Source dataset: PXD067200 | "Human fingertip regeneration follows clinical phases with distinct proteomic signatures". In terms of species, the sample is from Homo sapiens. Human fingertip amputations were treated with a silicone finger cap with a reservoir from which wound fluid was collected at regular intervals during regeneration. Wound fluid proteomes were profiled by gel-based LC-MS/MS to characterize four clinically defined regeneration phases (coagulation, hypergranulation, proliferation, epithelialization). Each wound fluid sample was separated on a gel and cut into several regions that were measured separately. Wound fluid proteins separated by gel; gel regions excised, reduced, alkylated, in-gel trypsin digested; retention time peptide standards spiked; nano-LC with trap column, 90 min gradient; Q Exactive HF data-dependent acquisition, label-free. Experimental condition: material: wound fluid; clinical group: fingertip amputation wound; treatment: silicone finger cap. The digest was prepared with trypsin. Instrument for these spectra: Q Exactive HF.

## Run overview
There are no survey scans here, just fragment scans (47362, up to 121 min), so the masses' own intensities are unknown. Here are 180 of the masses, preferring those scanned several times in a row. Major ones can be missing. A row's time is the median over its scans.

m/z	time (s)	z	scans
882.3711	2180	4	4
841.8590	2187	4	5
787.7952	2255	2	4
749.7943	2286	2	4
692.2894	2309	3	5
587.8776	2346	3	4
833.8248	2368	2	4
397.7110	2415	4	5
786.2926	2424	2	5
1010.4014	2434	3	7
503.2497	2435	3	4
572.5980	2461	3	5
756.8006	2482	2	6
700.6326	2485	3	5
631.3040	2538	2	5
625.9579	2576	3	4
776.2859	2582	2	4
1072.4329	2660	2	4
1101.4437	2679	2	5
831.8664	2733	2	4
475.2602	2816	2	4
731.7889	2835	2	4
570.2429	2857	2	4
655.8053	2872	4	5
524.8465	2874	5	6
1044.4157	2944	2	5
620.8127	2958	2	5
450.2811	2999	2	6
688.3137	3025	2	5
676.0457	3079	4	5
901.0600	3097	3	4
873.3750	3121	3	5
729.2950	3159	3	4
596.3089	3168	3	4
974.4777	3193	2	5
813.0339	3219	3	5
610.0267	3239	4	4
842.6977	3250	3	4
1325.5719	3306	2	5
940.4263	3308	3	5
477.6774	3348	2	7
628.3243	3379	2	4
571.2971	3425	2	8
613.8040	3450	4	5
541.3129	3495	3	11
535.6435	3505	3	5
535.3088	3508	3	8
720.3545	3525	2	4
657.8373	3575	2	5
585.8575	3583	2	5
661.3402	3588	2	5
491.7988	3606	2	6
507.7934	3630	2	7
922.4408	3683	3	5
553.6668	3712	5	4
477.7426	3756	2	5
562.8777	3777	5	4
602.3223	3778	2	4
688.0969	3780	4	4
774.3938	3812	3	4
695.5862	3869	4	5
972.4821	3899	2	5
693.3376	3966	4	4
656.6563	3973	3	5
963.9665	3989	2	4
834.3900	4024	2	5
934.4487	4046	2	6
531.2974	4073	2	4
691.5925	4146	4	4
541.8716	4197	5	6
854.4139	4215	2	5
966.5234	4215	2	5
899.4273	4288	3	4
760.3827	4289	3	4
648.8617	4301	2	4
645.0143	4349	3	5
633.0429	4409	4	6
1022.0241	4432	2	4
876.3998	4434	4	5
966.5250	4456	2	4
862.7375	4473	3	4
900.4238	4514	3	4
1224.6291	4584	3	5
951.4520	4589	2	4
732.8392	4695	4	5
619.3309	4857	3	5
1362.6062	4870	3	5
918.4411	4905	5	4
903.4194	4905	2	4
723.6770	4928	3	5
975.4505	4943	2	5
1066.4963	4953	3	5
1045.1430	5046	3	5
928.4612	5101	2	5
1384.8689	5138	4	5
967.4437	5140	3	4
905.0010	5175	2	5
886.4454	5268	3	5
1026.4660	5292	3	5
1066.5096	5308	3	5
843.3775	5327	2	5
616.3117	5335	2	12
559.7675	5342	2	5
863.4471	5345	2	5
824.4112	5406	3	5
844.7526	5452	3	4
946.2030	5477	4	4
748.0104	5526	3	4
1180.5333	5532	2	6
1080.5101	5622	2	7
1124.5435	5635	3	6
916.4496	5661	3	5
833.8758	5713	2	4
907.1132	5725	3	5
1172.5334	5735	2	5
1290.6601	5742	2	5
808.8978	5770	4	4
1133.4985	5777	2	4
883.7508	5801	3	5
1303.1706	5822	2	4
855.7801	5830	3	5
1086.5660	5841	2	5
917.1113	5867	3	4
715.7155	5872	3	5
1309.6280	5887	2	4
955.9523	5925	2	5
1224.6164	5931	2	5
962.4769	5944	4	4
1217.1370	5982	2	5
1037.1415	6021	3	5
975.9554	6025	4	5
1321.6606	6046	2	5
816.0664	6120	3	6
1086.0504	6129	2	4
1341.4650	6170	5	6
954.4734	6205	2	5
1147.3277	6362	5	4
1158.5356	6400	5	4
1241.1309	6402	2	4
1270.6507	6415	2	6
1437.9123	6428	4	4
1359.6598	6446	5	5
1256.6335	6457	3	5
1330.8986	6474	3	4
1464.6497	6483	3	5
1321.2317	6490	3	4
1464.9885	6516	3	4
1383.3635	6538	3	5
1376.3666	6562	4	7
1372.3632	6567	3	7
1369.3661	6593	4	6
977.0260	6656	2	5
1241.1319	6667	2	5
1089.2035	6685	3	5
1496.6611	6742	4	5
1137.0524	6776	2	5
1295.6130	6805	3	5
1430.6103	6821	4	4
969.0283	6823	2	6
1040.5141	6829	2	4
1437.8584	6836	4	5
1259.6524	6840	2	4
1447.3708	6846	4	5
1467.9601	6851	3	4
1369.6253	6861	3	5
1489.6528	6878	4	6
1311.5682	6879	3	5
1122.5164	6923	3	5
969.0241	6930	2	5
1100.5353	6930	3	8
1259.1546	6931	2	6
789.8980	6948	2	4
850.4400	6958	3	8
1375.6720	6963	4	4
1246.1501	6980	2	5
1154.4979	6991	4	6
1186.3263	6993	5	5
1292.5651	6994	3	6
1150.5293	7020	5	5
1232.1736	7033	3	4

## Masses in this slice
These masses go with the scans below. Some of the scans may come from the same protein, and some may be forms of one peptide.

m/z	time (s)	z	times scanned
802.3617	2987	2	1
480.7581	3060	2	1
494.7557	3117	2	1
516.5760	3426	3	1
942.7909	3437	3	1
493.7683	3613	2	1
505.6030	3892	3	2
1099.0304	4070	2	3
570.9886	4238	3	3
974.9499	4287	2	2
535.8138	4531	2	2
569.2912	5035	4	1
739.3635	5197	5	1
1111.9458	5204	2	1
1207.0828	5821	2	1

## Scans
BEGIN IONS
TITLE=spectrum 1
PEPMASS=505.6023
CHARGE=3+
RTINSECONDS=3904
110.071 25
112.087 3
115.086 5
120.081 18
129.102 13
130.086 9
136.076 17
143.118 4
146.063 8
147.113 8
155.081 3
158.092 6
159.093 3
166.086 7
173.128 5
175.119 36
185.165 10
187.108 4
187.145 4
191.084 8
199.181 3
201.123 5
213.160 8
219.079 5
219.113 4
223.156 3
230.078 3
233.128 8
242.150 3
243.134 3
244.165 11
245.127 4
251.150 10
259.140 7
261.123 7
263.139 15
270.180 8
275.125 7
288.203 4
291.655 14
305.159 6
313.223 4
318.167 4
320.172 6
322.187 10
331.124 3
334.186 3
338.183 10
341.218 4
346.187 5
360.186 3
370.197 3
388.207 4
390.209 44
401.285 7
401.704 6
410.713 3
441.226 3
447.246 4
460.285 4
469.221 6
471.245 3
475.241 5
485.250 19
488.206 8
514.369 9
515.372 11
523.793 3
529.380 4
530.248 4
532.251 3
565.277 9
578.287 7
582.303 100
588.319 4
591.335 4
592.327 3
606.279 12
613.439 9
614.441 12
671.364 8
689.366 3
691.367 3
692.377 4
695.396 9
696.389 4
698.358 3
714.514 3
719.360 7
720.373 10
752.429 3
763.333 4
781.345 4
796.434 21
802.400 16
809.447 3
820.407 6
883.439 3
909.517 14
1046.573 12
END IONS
Matched peaks: 175.119: y1, 322.187: y2, 485.250: y3, 582.303: y4, 291.655: y4++, 695.396: y5, 796.434: y6, 909.517: y7, 1046.573: y8, 523.793: y8++, 592.327: y9++, 692.377: y11++, 219.079: b2, 469.221: b4, 606.279: b5, 719.360: b6, 360.186: b6++, 820.407: b7, 410.713: b7++, 158.092: y1-NH3, 305.159: y2-NH3, 565.277: y4-NH3, 390.209: y6-NH3++, 802.400: b7-H2O, 401.704: b7-H2O++, 191.084: a2, 441.226: a4, 578.287: a5, 691.367: a6, 173.128: internal SL-CO, 201.123: internal SL, 223.156: internal LH-CO, 233.128: internal PY-CO, 251.150: internal LH, 261.123: internal PY, 275.125: internal HH, 320.172: internal SLH-H2O, 338.183: internal SLH, 388.207: internal LHH, 475.241: internal SLHH, 110.071: immonium H, 112.087: immonium R-NH3, 120.081: immonium F, 136.076: immonium Y
Match: MSLHHLTIPYFR
How sure: 0.99
From: Alpha-1-antichymotrypsin (SERPINA3, P01011)

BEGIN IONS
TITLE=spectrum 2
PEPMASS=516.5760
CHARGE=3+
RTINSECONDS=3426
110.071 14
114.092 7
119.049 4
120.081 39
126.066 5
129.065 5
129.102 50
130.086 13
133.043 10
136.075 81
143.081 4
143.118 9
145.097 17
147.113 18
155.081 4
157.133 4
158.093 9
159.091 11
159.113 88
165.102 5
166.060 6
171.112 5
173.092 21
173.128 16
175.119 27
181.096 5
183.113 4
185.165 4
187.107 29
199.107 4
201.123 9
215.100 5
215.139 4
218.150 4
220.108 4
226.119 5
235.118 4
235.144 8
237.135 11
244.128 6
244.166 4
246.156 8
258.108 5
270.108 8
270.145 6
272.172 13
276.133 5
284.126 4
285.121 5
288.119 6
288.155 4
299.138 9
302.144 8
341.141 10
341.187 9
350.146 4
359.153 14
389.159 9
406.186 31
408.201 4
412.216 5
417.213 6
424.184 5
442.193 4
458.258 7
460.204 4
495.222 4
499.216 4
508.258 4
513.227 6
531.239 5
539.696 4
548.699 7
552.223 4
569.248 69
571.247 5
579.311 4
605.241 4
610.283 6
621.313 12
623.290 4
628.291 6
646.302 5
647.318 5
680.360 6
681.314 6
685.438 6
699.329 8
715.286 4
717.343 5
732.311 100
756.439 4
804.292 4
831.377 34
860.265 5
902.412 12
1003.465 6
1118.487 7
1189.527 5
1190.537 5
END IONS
Matched peaks: 175.119: y1, 246.156: y2, 406.186: y3, 569.248: y4, 732.311: y5, 831.377: y6, 902.412: y7, 1003.465: y8, 1118.487: y9, 1189.527: y10, 681.314: y12++, 187.107: b2, 288.155: b3, 646.302: b7, 717.343: b8, 158.093: y1-NH3, 389.159: y3-NH3, 552.223: y4-NH3, 715.286: y5-NH3, 270.145: b3-H2O, 412.216: b5-H2O, 628.291: b7-H2O, 699.329: b8-H2O, 159.113: a2, 143.081: internal AA, 143.118: internal AV-CO, 145.097: internal TA-CO, 155.081: internal TA-H2O, 171.112: internal AV, 173.092: internal TA, 173.128: internal VT-CO, 183.113: internal VT-H2O, 201.123: internal VT, 226.119: internal TAA-H2O, 244.128: internal TAA, 258.108: internal AAD, 270.108: internal ADT-H2O, 288.119: internal ADT, 359.153: internal TAAD, 133.043: immonium C(cam), 136.075: immonium Y, 1190.537: y10 13C
Match: SVTAADTAVYYC[+57.0215]AR
How sure: 0.99
From: Immunoglobulin heavy variable 4-38-2 (IGHV4-38-2, P0DP08) (or a close relative)

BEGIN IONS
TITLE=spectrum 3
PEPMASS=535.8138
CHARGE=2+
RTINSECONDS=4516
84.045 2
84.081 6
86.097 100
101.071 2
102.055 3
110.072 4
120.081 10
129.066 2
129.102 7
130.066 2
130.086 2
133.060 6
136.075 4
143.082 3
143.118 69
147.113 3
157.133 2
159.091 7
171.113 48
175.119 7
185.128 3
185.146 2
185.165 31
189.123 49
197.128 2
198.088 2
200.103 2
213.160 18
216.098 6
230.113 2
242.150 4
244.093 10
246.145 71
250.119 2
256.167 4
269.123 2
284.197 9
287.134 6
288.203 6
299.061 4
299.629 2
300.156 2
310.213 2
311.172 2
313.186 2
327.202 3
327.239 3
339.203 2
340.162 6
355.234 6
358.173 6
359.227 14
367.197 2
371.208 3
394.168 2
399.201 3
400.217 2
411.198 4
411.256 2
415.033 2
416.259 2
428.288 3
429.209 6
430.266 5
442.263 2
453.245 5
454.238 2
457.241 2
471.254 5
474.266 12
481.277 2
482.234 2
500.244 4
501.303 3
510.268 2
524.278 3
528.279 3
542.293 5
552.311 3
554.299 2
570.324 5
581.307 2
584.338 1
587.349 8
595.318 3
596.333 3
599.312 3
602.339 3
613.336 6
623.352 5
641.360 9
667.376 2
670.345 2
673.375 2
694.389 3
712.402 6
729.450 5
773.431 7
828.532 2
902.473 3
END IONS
Matched peaks: no ion series assigned
Match: no reliable match

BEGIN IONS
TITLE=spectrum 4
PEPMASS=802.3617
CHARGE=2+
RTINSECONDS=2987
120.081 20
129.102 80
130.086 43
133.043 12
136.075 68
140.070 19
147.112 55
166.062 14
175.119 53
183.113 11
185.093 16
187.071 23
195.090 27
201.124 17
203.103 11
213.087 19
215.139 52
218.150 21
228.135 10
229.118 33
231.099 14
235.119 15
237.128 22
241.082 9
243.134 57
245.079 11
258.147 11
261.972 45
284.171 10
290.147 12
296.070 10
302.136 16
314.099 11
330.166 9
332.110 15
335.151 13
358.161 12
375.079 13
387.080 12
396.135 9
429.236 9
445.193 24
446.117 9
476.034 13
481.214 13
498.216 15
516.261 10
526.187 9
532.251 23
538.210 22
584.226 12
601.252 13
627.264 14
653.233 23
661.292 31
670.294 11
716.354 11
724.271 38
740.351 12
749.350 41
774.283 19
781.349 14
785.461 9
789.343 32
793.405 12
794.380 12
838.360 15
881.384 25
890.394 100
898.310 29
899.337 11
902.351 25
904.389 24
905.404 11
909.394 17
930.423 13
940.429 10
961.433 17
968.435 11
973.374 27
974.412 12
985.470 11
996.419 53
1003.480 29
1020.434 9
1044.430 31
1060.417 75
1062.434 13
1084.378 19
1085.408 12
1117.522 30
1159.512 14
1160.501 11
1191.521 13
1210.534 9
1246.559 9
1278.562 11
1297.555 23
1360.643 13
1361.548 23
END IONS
Matched peaks: 175.119: y1, 290.147: y2, 532.251: y4, 661.292: y5, 789.343: y6, 890.394: y7, 1003.480: y8, 1117.522: y9, 1246.559: y10, 229.118: b2, 358.161: b3, 601.252: b5, 985.470: y8-H2O, 584.226: b5-NH3, 1297.555: b11-NH3, 201.124: a2, 330.166: a3
Match: LDEENLTQENQDR
How sure: 0.99
From: Alpha-1-antichymotrypsin (SERPINA3, P01011)

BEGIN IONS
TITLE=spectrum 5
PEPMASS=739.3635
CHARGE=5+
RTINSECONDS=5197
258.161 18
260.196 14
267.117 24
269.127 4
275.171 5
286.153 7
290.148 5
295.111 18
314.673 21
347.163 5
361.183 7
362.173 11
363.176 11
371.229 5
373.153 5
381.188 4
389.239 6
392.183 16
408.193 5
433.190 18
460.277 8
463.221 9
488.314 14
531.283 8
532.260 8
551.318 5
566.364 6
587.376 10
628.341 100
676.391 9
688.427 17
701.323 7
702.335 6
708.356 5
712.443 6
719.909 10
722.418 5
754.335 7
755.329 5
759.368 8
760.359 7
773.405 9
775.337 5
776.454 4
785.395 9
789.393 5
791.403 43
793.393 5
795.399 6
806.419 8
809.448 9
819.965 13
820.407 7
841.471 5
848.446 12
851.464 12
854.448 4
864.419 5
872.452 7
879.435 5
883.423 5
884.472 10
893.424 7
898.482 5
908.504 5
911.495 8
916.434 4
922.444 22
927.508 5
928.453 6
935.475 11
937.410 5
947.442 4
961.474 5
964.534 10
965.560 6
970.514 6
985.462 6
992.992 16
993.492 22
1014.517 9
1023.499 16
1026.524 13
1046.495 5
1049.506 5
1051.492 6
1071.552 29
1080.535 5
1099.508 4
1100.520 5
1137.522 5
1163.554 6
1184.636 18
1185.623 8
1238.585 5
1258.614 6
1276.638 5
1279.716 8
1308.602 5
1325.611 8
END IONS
Matched peaks: 260.196: y2, 389.239: y3, 488.314: y4, 587.376: y5, 688.427: y6, 848.446: y7, 935.475: y8, 789.393: y13++, 992.992: y16++, 286.153: b2, 433.190: b3, 532.260: b4, 760.359: b6, 1258.614: b20++, 371.229: y3-H2O, 702.335: y12-H2O++, 1049.506: b17-H2O++, 258.161: a2, 993.492: y16++ 13C
Match: WVM[+15.9949]VPMM[+15.9949]SLHHLTIPYFRDEELSC[+57.0215]TVVELK
How sure: 0.50
Close rivals: WVM[+15.9949]VPM[+15.9949]MSLHHLTIPYFRDEELSC[+57.0215]TVVELK (0.40)
From: Alpha-1-antichymotrypsin (SERPINA3, P01011)
Further peaks fit a co-eluting peptide: DLYANTVLSGGTTMYPGIADR [z=3] - 290.148: y2, 361.183: y3, 392.183: b3, 463.221: b4, 628.341: y6, 791.403: y7, 922.444: y8, 1023.499: y9, 1238.585: y12, 1325.611: y13

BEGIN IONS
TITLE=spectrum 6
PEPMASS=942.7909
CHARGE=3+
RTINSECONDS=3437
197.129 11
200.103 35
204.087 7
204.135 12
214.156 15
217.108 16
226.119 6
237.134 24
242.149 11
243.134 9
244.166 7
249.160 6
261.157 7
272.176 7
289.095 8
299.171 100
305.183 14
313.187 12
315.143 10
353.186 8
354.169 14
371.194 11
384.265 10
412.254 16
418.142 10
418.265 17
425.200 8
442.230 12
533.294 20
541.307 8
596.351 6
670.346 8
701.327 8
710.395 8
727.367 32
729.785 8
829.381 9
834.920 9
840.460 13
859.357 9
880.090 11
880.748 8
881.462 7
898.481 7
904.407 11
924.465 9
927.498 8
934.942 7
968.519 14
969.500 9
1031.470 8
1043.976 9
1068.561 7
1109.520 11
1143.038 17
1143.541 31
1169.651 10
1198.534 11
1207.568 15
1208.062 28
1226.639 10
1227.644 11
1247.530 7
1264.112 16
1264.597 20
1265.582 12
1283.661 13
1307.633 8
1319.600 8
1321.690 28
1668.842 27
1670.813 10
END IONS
Matched peaks: no ion series assigned
Match: not identified

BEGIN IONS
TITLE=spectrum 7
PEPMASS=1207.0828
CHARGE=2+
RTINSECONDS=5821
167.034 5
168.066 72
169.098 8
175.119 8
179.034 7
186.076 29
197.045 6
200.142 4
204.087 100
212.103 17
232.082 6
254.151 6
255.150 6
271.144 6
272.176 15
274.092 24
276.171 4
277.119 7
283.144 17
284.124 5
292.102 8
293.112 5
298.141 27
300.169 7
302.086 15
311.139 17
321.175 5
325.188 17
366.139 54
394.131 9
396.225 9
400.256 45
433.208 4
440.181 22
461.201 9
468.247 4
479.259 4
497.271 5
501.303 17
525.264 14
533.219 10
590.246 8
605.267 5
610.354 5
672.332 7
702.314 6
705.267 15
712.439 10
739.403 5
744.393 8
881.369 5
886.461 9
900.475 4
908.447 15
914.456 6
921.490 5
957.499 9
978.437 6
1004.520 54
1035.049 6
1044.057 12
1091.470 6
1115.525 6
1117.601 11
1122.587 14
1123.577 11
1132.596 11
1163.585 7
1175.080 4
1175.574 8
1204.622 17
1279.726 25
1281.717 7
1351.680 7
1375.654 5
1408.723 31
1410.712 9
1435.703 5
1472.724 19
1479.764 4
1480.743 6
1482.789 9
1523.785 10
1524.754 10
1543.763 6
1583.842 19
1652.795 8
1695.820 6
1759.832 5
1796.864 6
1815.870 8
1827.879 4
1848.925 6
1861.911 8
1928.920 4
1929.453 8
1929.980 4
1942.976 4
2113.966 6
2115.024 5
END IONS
Matched peaks: 321.175: y3, 468.247: y4, 702.314: y6, 1115.525: y9, 1375.654: y11, 1472.724: y12, 1543.763: y13, 1759.832: y15, 311.139: b2, 440.181: b3, 1435.703: b12, 914.456: y8-CH4SO, 1479.764: y13-CH4SO, 283.144: a2, 1175.080: precursor-CH4SO++, 1175.574: precursor-CH4SO++ 13C
Match: YFEITSEAPFLHYLSM[+15.9949]FSSK
How sure: 0.90
From: Coronin-1A (CORO1A, P31146)
Further peaks fit a co-eluting peptide: WLPAEYEDGFSLPYGWTPGVK [z=2] - 300.169: b2, 400.256: y4, 501.303: y5, 1004.520: y9, 1117.601: y10, 1408.723: y13, 1652.795: y15, 1815.870: y16

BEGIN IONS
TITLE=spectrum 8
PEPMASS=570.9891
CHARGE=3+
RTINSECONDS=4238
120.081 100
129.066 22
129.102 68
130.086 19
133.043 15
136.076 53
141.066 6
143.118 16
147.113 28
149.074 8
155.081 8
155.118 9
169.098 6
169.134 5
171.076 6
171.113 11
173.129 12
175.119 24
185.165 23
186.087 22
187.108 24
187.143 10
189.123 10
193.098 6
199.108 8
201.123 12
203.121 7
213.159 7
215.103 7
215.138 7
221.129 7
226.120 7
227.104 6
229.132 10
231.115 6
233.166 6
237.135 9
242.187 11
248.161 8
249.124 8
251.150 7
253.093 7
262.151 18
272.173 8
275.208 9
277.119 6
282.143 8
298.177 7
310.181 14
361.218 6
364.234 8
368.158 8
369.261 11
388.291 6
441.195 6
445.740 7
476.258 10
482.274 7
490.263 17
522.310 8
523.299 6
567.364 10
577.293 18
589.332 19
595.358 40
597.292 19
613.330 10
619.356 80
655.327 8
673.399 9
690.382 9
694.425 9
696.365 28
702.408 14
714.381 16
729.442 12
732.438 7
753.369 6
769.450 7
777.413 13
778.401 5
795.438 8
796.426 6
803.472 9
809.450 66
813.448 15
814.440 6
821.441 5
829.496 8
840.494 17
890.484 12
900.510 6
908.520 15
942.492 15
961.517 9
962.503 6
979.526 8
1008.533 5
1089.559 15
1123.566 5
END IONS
Matched peaks: 175.119: y1, 522.310: y4, 619.356: y5, 310.181: y5++, 732.438: y6, 803.472: y7, 251.150: b2, 364.234: b3, 821.441: b7, 979.526: b9, 490.263: b9++, 890.484: b8-H2O, 445.740: b8-H2O++, 961.517: b9-H2O, 962.503: b9-NH3, 136.076: immonium Y
Match: IHLIS[+27.9949]TQSAIPYALR
How sure: 0.20
Close rivals: IHLIST[+27.9949]QSAIPYALR (0.10); IHLISTQS[+27.9949]AIPYALR (0.05)
From: Fibrinogen gamma chain (FGG, P02679), if the peptide is right

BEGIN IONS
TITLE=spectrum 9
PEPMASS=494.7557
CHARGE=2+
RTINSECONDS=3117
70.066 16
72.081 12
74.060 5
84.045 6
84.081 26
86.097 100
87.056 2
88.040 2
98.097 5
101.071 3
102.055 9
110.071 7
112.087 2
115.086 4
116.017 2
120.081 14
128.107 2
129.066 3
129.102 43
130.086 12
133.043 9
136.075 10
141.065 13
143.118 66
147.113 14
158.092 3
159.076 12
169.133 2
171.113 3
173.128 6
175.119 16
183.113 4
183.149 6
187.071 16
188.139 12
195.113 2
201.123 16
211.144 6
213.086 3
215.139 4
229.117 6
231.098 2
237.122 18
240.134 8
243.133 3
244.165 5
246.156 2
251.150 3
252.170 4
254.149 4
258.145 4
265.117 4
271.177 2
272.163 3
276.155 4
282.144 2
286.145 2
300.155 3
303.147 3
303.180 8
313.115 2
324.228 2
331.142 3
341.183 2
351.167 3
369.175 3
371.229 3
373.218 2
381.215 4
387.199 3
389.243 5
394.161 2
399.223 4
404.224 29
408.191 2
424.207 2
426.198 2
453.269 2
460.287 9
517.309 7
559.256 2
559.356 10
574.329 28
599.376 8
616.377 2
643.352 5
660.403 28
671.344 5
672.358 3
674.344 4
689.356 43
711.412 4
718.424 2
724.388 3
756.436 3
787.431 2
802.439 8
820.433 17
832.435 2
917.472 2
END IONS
Matched peaks: 175.119: y1, 246.156: y2, 303.180: y3, 404.224: y4, 517.309: y5, 574.329: y6, 689.356: y7, 802.439: y8, 917.472: y9, 187.071: b2, 300.155: b3, 158.092: y1-NH3, 387.199: y4-NH3, 671.344: y7-H2O, 282.144: b3-H2O, 159.076: a2, 272.163: a3, 399.223: internal LS[+27.9949]GI, 74.060: immonium T, 86.097: immonium L/I, 88.040: immonium D, 112.087: immonium R-NH3
Match: ADLS[+27.9949]GITGAR
How sure: 0.90
From: Alpha-1-antichymotrypsin (SERPINA3, P01011)

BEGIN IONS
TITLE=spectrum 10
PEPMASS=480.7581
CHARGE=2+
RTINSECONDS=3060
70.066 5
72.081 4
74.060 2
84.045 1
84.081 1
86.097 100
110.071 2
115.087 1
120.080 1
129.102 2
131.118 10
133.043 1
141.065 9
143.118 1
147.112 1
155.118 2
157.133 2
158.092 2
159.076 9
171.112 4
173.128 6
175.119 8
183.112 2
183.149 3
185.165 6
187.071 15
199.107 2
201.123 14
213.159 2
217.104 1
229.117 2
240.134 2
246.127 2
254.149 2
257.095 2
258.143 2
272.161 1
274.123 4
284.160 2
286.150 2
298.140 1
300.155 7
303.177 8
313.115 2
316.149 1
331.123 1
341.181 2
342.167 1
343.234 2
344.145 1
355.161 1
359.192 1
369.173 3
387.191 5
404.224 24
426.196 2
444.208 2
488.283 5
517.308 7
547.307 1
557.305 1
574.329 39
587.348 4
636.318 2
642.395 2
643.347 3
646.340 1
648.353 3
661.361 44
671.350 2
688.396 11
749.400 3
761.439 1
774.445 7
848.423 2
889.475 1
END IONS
Against scan 9, this peptide measures about 28.00 Da lighter. Shared peaks include that scan's b2, b3, y1, y3, y4, y5 and y6. Shifted by that mass: that scan's y7 to 661.361, y8 to 774.445, y9 to 889.475.
Matched peaks: 175.119: y1, 303.177: y3, 404.224: y4, 517.308: y5, 574.329: y6, 661.361: y7, 774.445: y8, 889.475: y9, 187.071: b2, 300.155: b3, 444.208: b5, 158.092: y1-NH3, 286.150: y3-NH3, 557.305: y6-NH3, 643.347: y7-H2O, 369.173: b4-H2O, 426.196: b5-H2O, 159.076: a2, 272.161: a3, 143.118: internal GI-CO, 171.112: internal GI, 173.128: internal LS-CO, 183.112: internal LS-H2O, 201.123: internal LS, 229.117: internal DL, 240.134: internal LSG-H2O, 258.143: internal LSG, 298.140: internal DLS-H2O, 316.149: internal DLS, 359.192: internal SGIT, 74.060: immonium T, 86.097: immonium L/I
Match: ADLSGITGAR
How sure: 0.99
From: Alpha-1-antichymotrypsin (SERPINA3, P01011)

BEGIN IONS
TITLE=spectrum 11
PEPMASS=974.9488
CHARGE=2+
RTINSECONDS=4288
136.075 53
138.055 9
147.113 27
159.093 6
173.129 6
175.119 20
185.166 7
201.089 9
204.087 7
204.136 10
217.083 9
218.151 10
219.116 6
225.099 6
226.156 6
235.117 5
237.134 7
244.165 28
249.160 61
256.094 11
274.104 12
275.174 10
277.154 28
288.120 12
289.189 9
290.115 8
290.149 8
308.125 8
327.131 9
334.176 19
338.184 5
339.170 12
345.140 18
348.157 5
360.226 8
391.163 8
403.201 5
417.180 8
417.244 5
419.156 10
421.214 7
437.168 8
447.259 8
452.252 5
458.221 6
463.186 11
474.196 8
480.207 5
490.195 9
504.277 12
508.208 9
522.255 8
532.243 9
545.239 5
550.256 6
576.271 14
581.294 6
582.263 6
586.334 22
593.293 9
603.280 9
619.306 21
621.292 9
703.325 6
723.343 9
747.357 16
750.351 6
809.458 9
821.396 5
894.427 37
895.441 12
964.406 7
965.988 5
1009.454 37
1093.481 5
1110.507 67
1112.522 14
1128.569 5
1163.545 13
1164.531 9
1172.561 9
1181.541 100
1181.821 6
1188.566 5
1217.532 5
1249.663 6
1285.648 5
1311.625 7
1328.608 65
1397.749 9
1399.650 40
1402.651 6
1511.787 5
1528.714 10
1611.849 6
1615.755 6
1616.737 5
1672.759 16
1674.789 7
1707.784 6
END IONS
Matched peaks: 147.113: y1, 218.151: y2, 289.189: y3, 360.226: y4, 447.259: y5, 619.306: y6, 747.357: y7, 894.427: y8, 1009.454: y9, 1110.507: y10, 1181.541: y11, 1328.608: y12, 1399.650: y13, 1528.714: y14, 1615.755: y15, 1672.759: y16, 277.154: b2, 334.176: b3, 421.214: b4, 550.256: b5, 621.292: b6, 1093.481: y10-NH3, 1163.545: y11-H2O, 1164.531: y11-NH3, 582.263: y11-H2O++, 403.201: b4-H2O, 532.243: b5-H2O, 603.280: b6-H2O, 750.351: b7-H2O, 821.396: b8-H2O, 249.160: a2, 522.255: a5, 593.293: a6, 201.089: internal EA, 217.083: internal SE, 256.094: internal GSE-H2O, 274.104: internal GSE, 288.120: internal SEA, 290.115: internal YGS-H2O, 290.149: internal AFA, 308.125: internal YGS, 345.140: internal GSEA, 348.157: internal EAF, 391.163: internal DFQ, 437.168: internal YGSE, 136.075: immonium Y
Match: LYGSEAFATDFQD[+57.0215]SAAAK
How sure: 0.60
From: Alpha-1-antichymotrypsin (SERPINA3, P01011), if the peptide is right

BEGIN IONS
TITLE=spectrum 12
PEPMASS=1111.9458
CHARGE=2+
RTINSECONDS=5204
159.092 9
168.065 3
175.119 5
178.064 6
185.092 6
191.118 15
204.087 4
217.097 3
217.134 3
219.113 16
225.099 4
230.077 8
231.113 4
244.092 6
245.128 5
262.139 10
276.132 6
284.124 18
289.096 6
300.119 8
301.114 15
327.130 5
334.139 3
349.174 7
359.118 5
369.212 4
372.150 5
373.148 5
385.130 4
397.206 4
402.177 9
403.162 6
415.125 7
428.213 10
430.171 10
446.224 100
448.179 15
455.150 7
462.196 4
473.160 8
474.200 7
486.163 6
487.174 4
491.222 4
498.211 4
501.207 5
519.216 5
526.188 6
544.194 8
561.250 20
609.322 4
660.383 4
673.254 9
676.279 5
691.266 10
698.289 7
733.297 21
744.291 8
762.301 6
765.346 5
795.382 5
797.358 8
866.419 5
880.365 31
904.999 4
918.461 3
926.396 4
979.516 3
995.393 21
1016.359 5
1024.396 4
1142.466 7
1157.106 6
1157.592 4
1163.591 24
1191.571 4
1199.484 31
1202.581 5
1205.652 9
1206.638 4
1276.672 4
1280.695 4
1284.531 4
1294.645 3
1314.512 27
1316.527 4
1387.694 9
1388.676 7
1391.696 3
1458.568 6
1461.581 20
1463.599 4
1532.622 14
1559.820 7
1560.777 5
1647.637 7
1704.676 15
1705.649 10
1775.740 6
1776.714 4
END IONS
Matched peaks: 262.139: y2, 349.174: y3, 446.224: y4, 561.250: y5, 676.279: y6, 733.297: y7, 880.365: y8, 995.393: y9, 1142.466: y10, 1199.484: y11, 1314.512: y12, 1461.581: y13, 1532.622: y14, 1647.637: y15, 1704.676: y16, 219.113: b2, 276.132: b3, 448.179: b5, 519.216: b6, 691.266: b8, 762.301: b9, 1024.396: b11, 428.213: y4-H2O, 430.171: b5-H2O, 501.207: b6-H2O, 673.254: b8-H2O, 744.291: b9-H2O, 191.118: a2, 491.222: a6, 185.092: internal PS, 230.077: internal GGD, 244.092: internal GDA, 300.119: internal DPS, 301.114: internal AGGD, 334.139: internal DAF, 359.118: internal DAGD
Match: FAGGDAGDAFDGFDFGDDPSDK
How sure: 0.99
From: Fibrinogen gamma chain (FGG, P02679)

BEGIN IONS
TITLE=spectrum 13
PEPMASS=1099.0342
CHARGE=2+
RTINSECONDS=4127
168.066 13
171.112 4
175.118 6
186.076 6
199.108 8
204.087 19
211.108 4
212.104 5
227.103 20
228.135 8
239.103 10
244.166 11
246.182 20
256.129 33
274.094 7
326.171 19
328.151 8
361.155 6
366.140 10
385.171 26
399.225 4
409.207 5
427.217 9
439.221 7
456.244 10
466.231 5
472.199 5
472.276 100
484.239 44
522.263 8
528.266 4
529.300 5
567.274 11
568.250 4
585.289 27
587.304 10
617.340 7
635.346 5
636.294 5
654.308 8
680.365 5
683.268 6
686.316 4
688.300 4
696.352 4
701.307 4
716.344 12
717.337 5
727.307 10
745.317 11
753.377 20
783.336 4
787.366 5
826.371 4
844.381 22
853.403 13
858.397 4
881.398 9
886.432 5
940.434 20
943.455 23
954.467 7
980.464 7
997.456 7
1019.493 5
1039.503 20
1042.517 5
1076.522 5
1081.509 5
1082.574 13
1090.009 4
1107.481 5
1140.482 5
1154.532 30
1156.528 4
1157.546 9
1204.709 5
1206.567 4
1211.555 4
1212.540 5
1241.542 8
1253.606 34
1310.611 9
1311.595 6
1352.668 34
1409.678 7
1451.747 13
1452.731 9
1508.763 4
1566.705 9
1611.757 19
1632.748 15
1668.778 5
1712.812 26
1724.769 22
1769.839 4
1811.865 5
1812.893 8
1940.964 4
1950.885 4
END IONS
Matched peaks: no ion series assigned
Match: unidentified

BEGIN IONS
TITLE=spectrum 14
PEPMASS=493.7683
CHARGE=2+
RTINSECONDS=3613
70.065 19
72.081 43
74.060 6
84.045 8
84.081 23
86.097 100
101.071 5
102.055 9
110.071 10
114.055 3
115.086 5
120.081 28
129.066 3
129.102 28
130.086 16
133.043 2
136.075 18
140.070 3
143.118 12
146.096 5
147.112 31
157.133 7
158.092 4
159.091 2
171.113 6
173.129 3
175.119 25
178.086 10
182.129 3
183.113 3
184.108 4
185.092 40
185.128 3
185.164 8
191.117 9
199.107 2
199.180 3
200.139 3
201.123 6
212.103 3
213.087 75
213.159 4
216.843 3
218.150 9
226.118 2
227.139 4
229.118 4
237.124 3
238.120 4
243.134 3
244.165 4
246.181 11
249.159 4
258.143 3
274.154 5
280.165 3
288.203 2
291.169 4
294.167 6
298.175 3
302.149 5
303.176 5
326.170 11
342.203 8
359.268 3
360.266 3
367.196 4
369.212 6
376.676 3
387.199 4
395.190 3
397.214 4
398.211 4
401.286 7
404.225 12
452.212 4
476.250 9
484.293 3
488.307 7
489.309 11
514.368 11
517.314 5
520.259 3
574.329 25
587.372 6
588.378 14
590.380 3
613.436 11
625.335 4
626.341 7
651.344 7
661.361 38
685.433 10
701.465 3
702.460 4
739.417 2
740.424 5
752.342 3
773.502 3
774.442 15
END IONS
Relative to scan 10, the neutral mass is about 26.02 Da heavier. Shared peaks include scan 10's y1, y3, y4, y5, y6, y7 and y8. Shifted by that mass: that scan's b2 to 213.087, b3 to 326.170.
Matched peaks: 175.119: y1, 303.176: y3, 404.225: y4, 517.314: y5, 574.329: y6, 661.361: y7, 774.442: y8, 213.087: b2, 326.170: b3, 158.092: y1-NH3, 387.199: y4-NH3, 395.190: b4-H2O, 452.212: b5-H2O, 70.065: a1, 185.092: a2, 298.175: a3, 101.071: internal GA-CO, 129.066: internal GA, 143.118: internal GI-CO, 171.113: internal GI, 173.129: internal LS-CO, 183.113: internal LS-H2O, 201.123: internal LS, 229.118: internal DL, 258.143: internal LSG, 74.060: immonium T, 86.097: immonium L/I
Match: [+26.0157]-ADLSGITGAR
How sure: 0.85
From: Alpha-1-antichymotrypsin (SERPINA3, P01011)

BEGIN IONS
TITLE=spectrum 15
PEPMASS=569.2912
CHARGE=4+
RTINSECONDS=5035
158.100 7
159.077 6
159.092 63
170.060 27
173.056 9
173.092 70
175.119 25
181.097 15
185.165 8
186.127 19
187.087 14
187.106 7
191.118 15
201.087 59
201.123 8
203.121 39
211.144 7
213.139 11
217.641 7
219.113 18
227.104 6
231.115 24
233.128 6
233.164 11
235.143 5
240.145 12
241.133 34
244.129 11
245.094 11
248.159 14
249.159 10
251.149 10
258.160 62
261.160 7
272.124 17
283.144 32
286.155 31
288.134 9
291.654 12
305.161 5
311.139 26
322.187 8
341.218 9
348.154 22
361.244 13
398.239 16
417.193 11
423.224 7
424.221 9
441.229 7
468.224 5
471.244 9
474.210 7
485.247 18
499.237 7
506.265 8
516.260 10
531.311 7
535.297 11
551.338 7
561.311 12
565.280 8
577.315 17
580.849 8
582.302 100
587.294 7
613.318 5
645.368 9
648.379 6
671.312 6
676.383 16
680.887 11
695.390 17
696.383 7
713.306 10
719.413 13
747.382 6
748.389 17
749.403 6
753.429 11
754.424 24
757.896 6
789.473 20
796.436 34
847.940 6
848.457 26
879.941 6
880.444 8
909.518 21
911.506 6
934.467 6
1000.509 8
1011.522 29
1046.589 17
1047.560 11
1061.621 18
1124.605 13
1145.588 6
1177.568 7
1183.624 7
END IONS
Relative to scan 1, the neutral mass is about 759.35 Da heavier. Shared peaks include scan 1's y2, y3, y4, y4++, y5, y6, y7 and y8.
Matched peaks: 175.119: y1, 322.187: y2, 485.247: y3, 582.302: y4, 291.654: y4++, 695.390: y5, 796.436: y6, 909.518: y7, 1046.589: y8, 1183.624: y9, 757.896: y12++, 879.941: y14++, 286.155: b2, 417.193: b3, 516.260: b4, 613.318: b5, 305.161: y2-NH3, 468.224: y3-NH3, 565.280: y4-NH3, 283.144: y4-NH3++, 847.940: y14-CH4SO++, 258.160: a2, 713.306: internal PM[+15.9949]MSLH, 159.092: immonium W, 880.444: y14++ 13C
Match: WVMVPM[+15.9949]MSLHHLTIPYFR
How sure: 0.85
Close rivals: WVMVPMM[+15.9949]SLHHLTIPYFR (0.10)
From: Alpha-1-antichymotrypsin (SERPINA3, P01011)

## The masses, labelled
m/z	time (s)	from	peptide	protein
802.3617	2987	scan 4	LDEENLTQENQDR	SERPINA3
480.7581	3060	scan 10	ADLSGITGAR	SERPINA3
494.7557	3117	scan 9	ADLS[+27.9949]GITGAR	SERPINA3
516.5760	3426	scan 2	SVTAADTAVYYC[+57.0215]AR	IGHV4-38-2 (or a close relative)
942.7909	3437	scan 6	no label	-
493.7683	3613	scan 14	[+26.0157]-ADLSGITGAR	SERPINA3
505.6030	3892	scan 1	MSLHHLTIPYFR	SERPINA3
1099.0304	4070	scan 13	no label	-
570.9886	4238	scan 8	IHLIS[+27.9949]TQSAIPYALR (only a guess)	FGG, if the peptide is right
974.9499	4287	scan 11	LYGSEAFATDFQD[+57.0215]SAAAK (uncertain)	SERPINA3, if the peptide is right
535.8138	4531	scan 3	no label	-
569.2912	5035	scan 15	WVMVPM[+15.9949]MSLHHLTIPYFR (site uncertain)	SERPINA3
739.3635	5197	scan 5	WVM[+15.9949]VPMM[+15.9949]SLHHLTIPYFRDEELSC[+57.0215]TVVELK (site uncertain)	SERPINA3
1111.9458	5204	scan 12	FAGGDAGDAFDGFDFGDDPSDK	FGG
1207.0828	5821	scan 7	YFEITSEAPFLHYLSM[+15.9949]FSSK	CORO1A

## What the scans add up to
- Scans 1, 4, 5, 9, 10, 14 and 15: 5 peptides of Alpha-1-antichymotrypsin (SERPINA3, P01011). These scans cover residues 29-41, 238-267 and 341-350 of its 423 residues. Scan 11 may belong here too.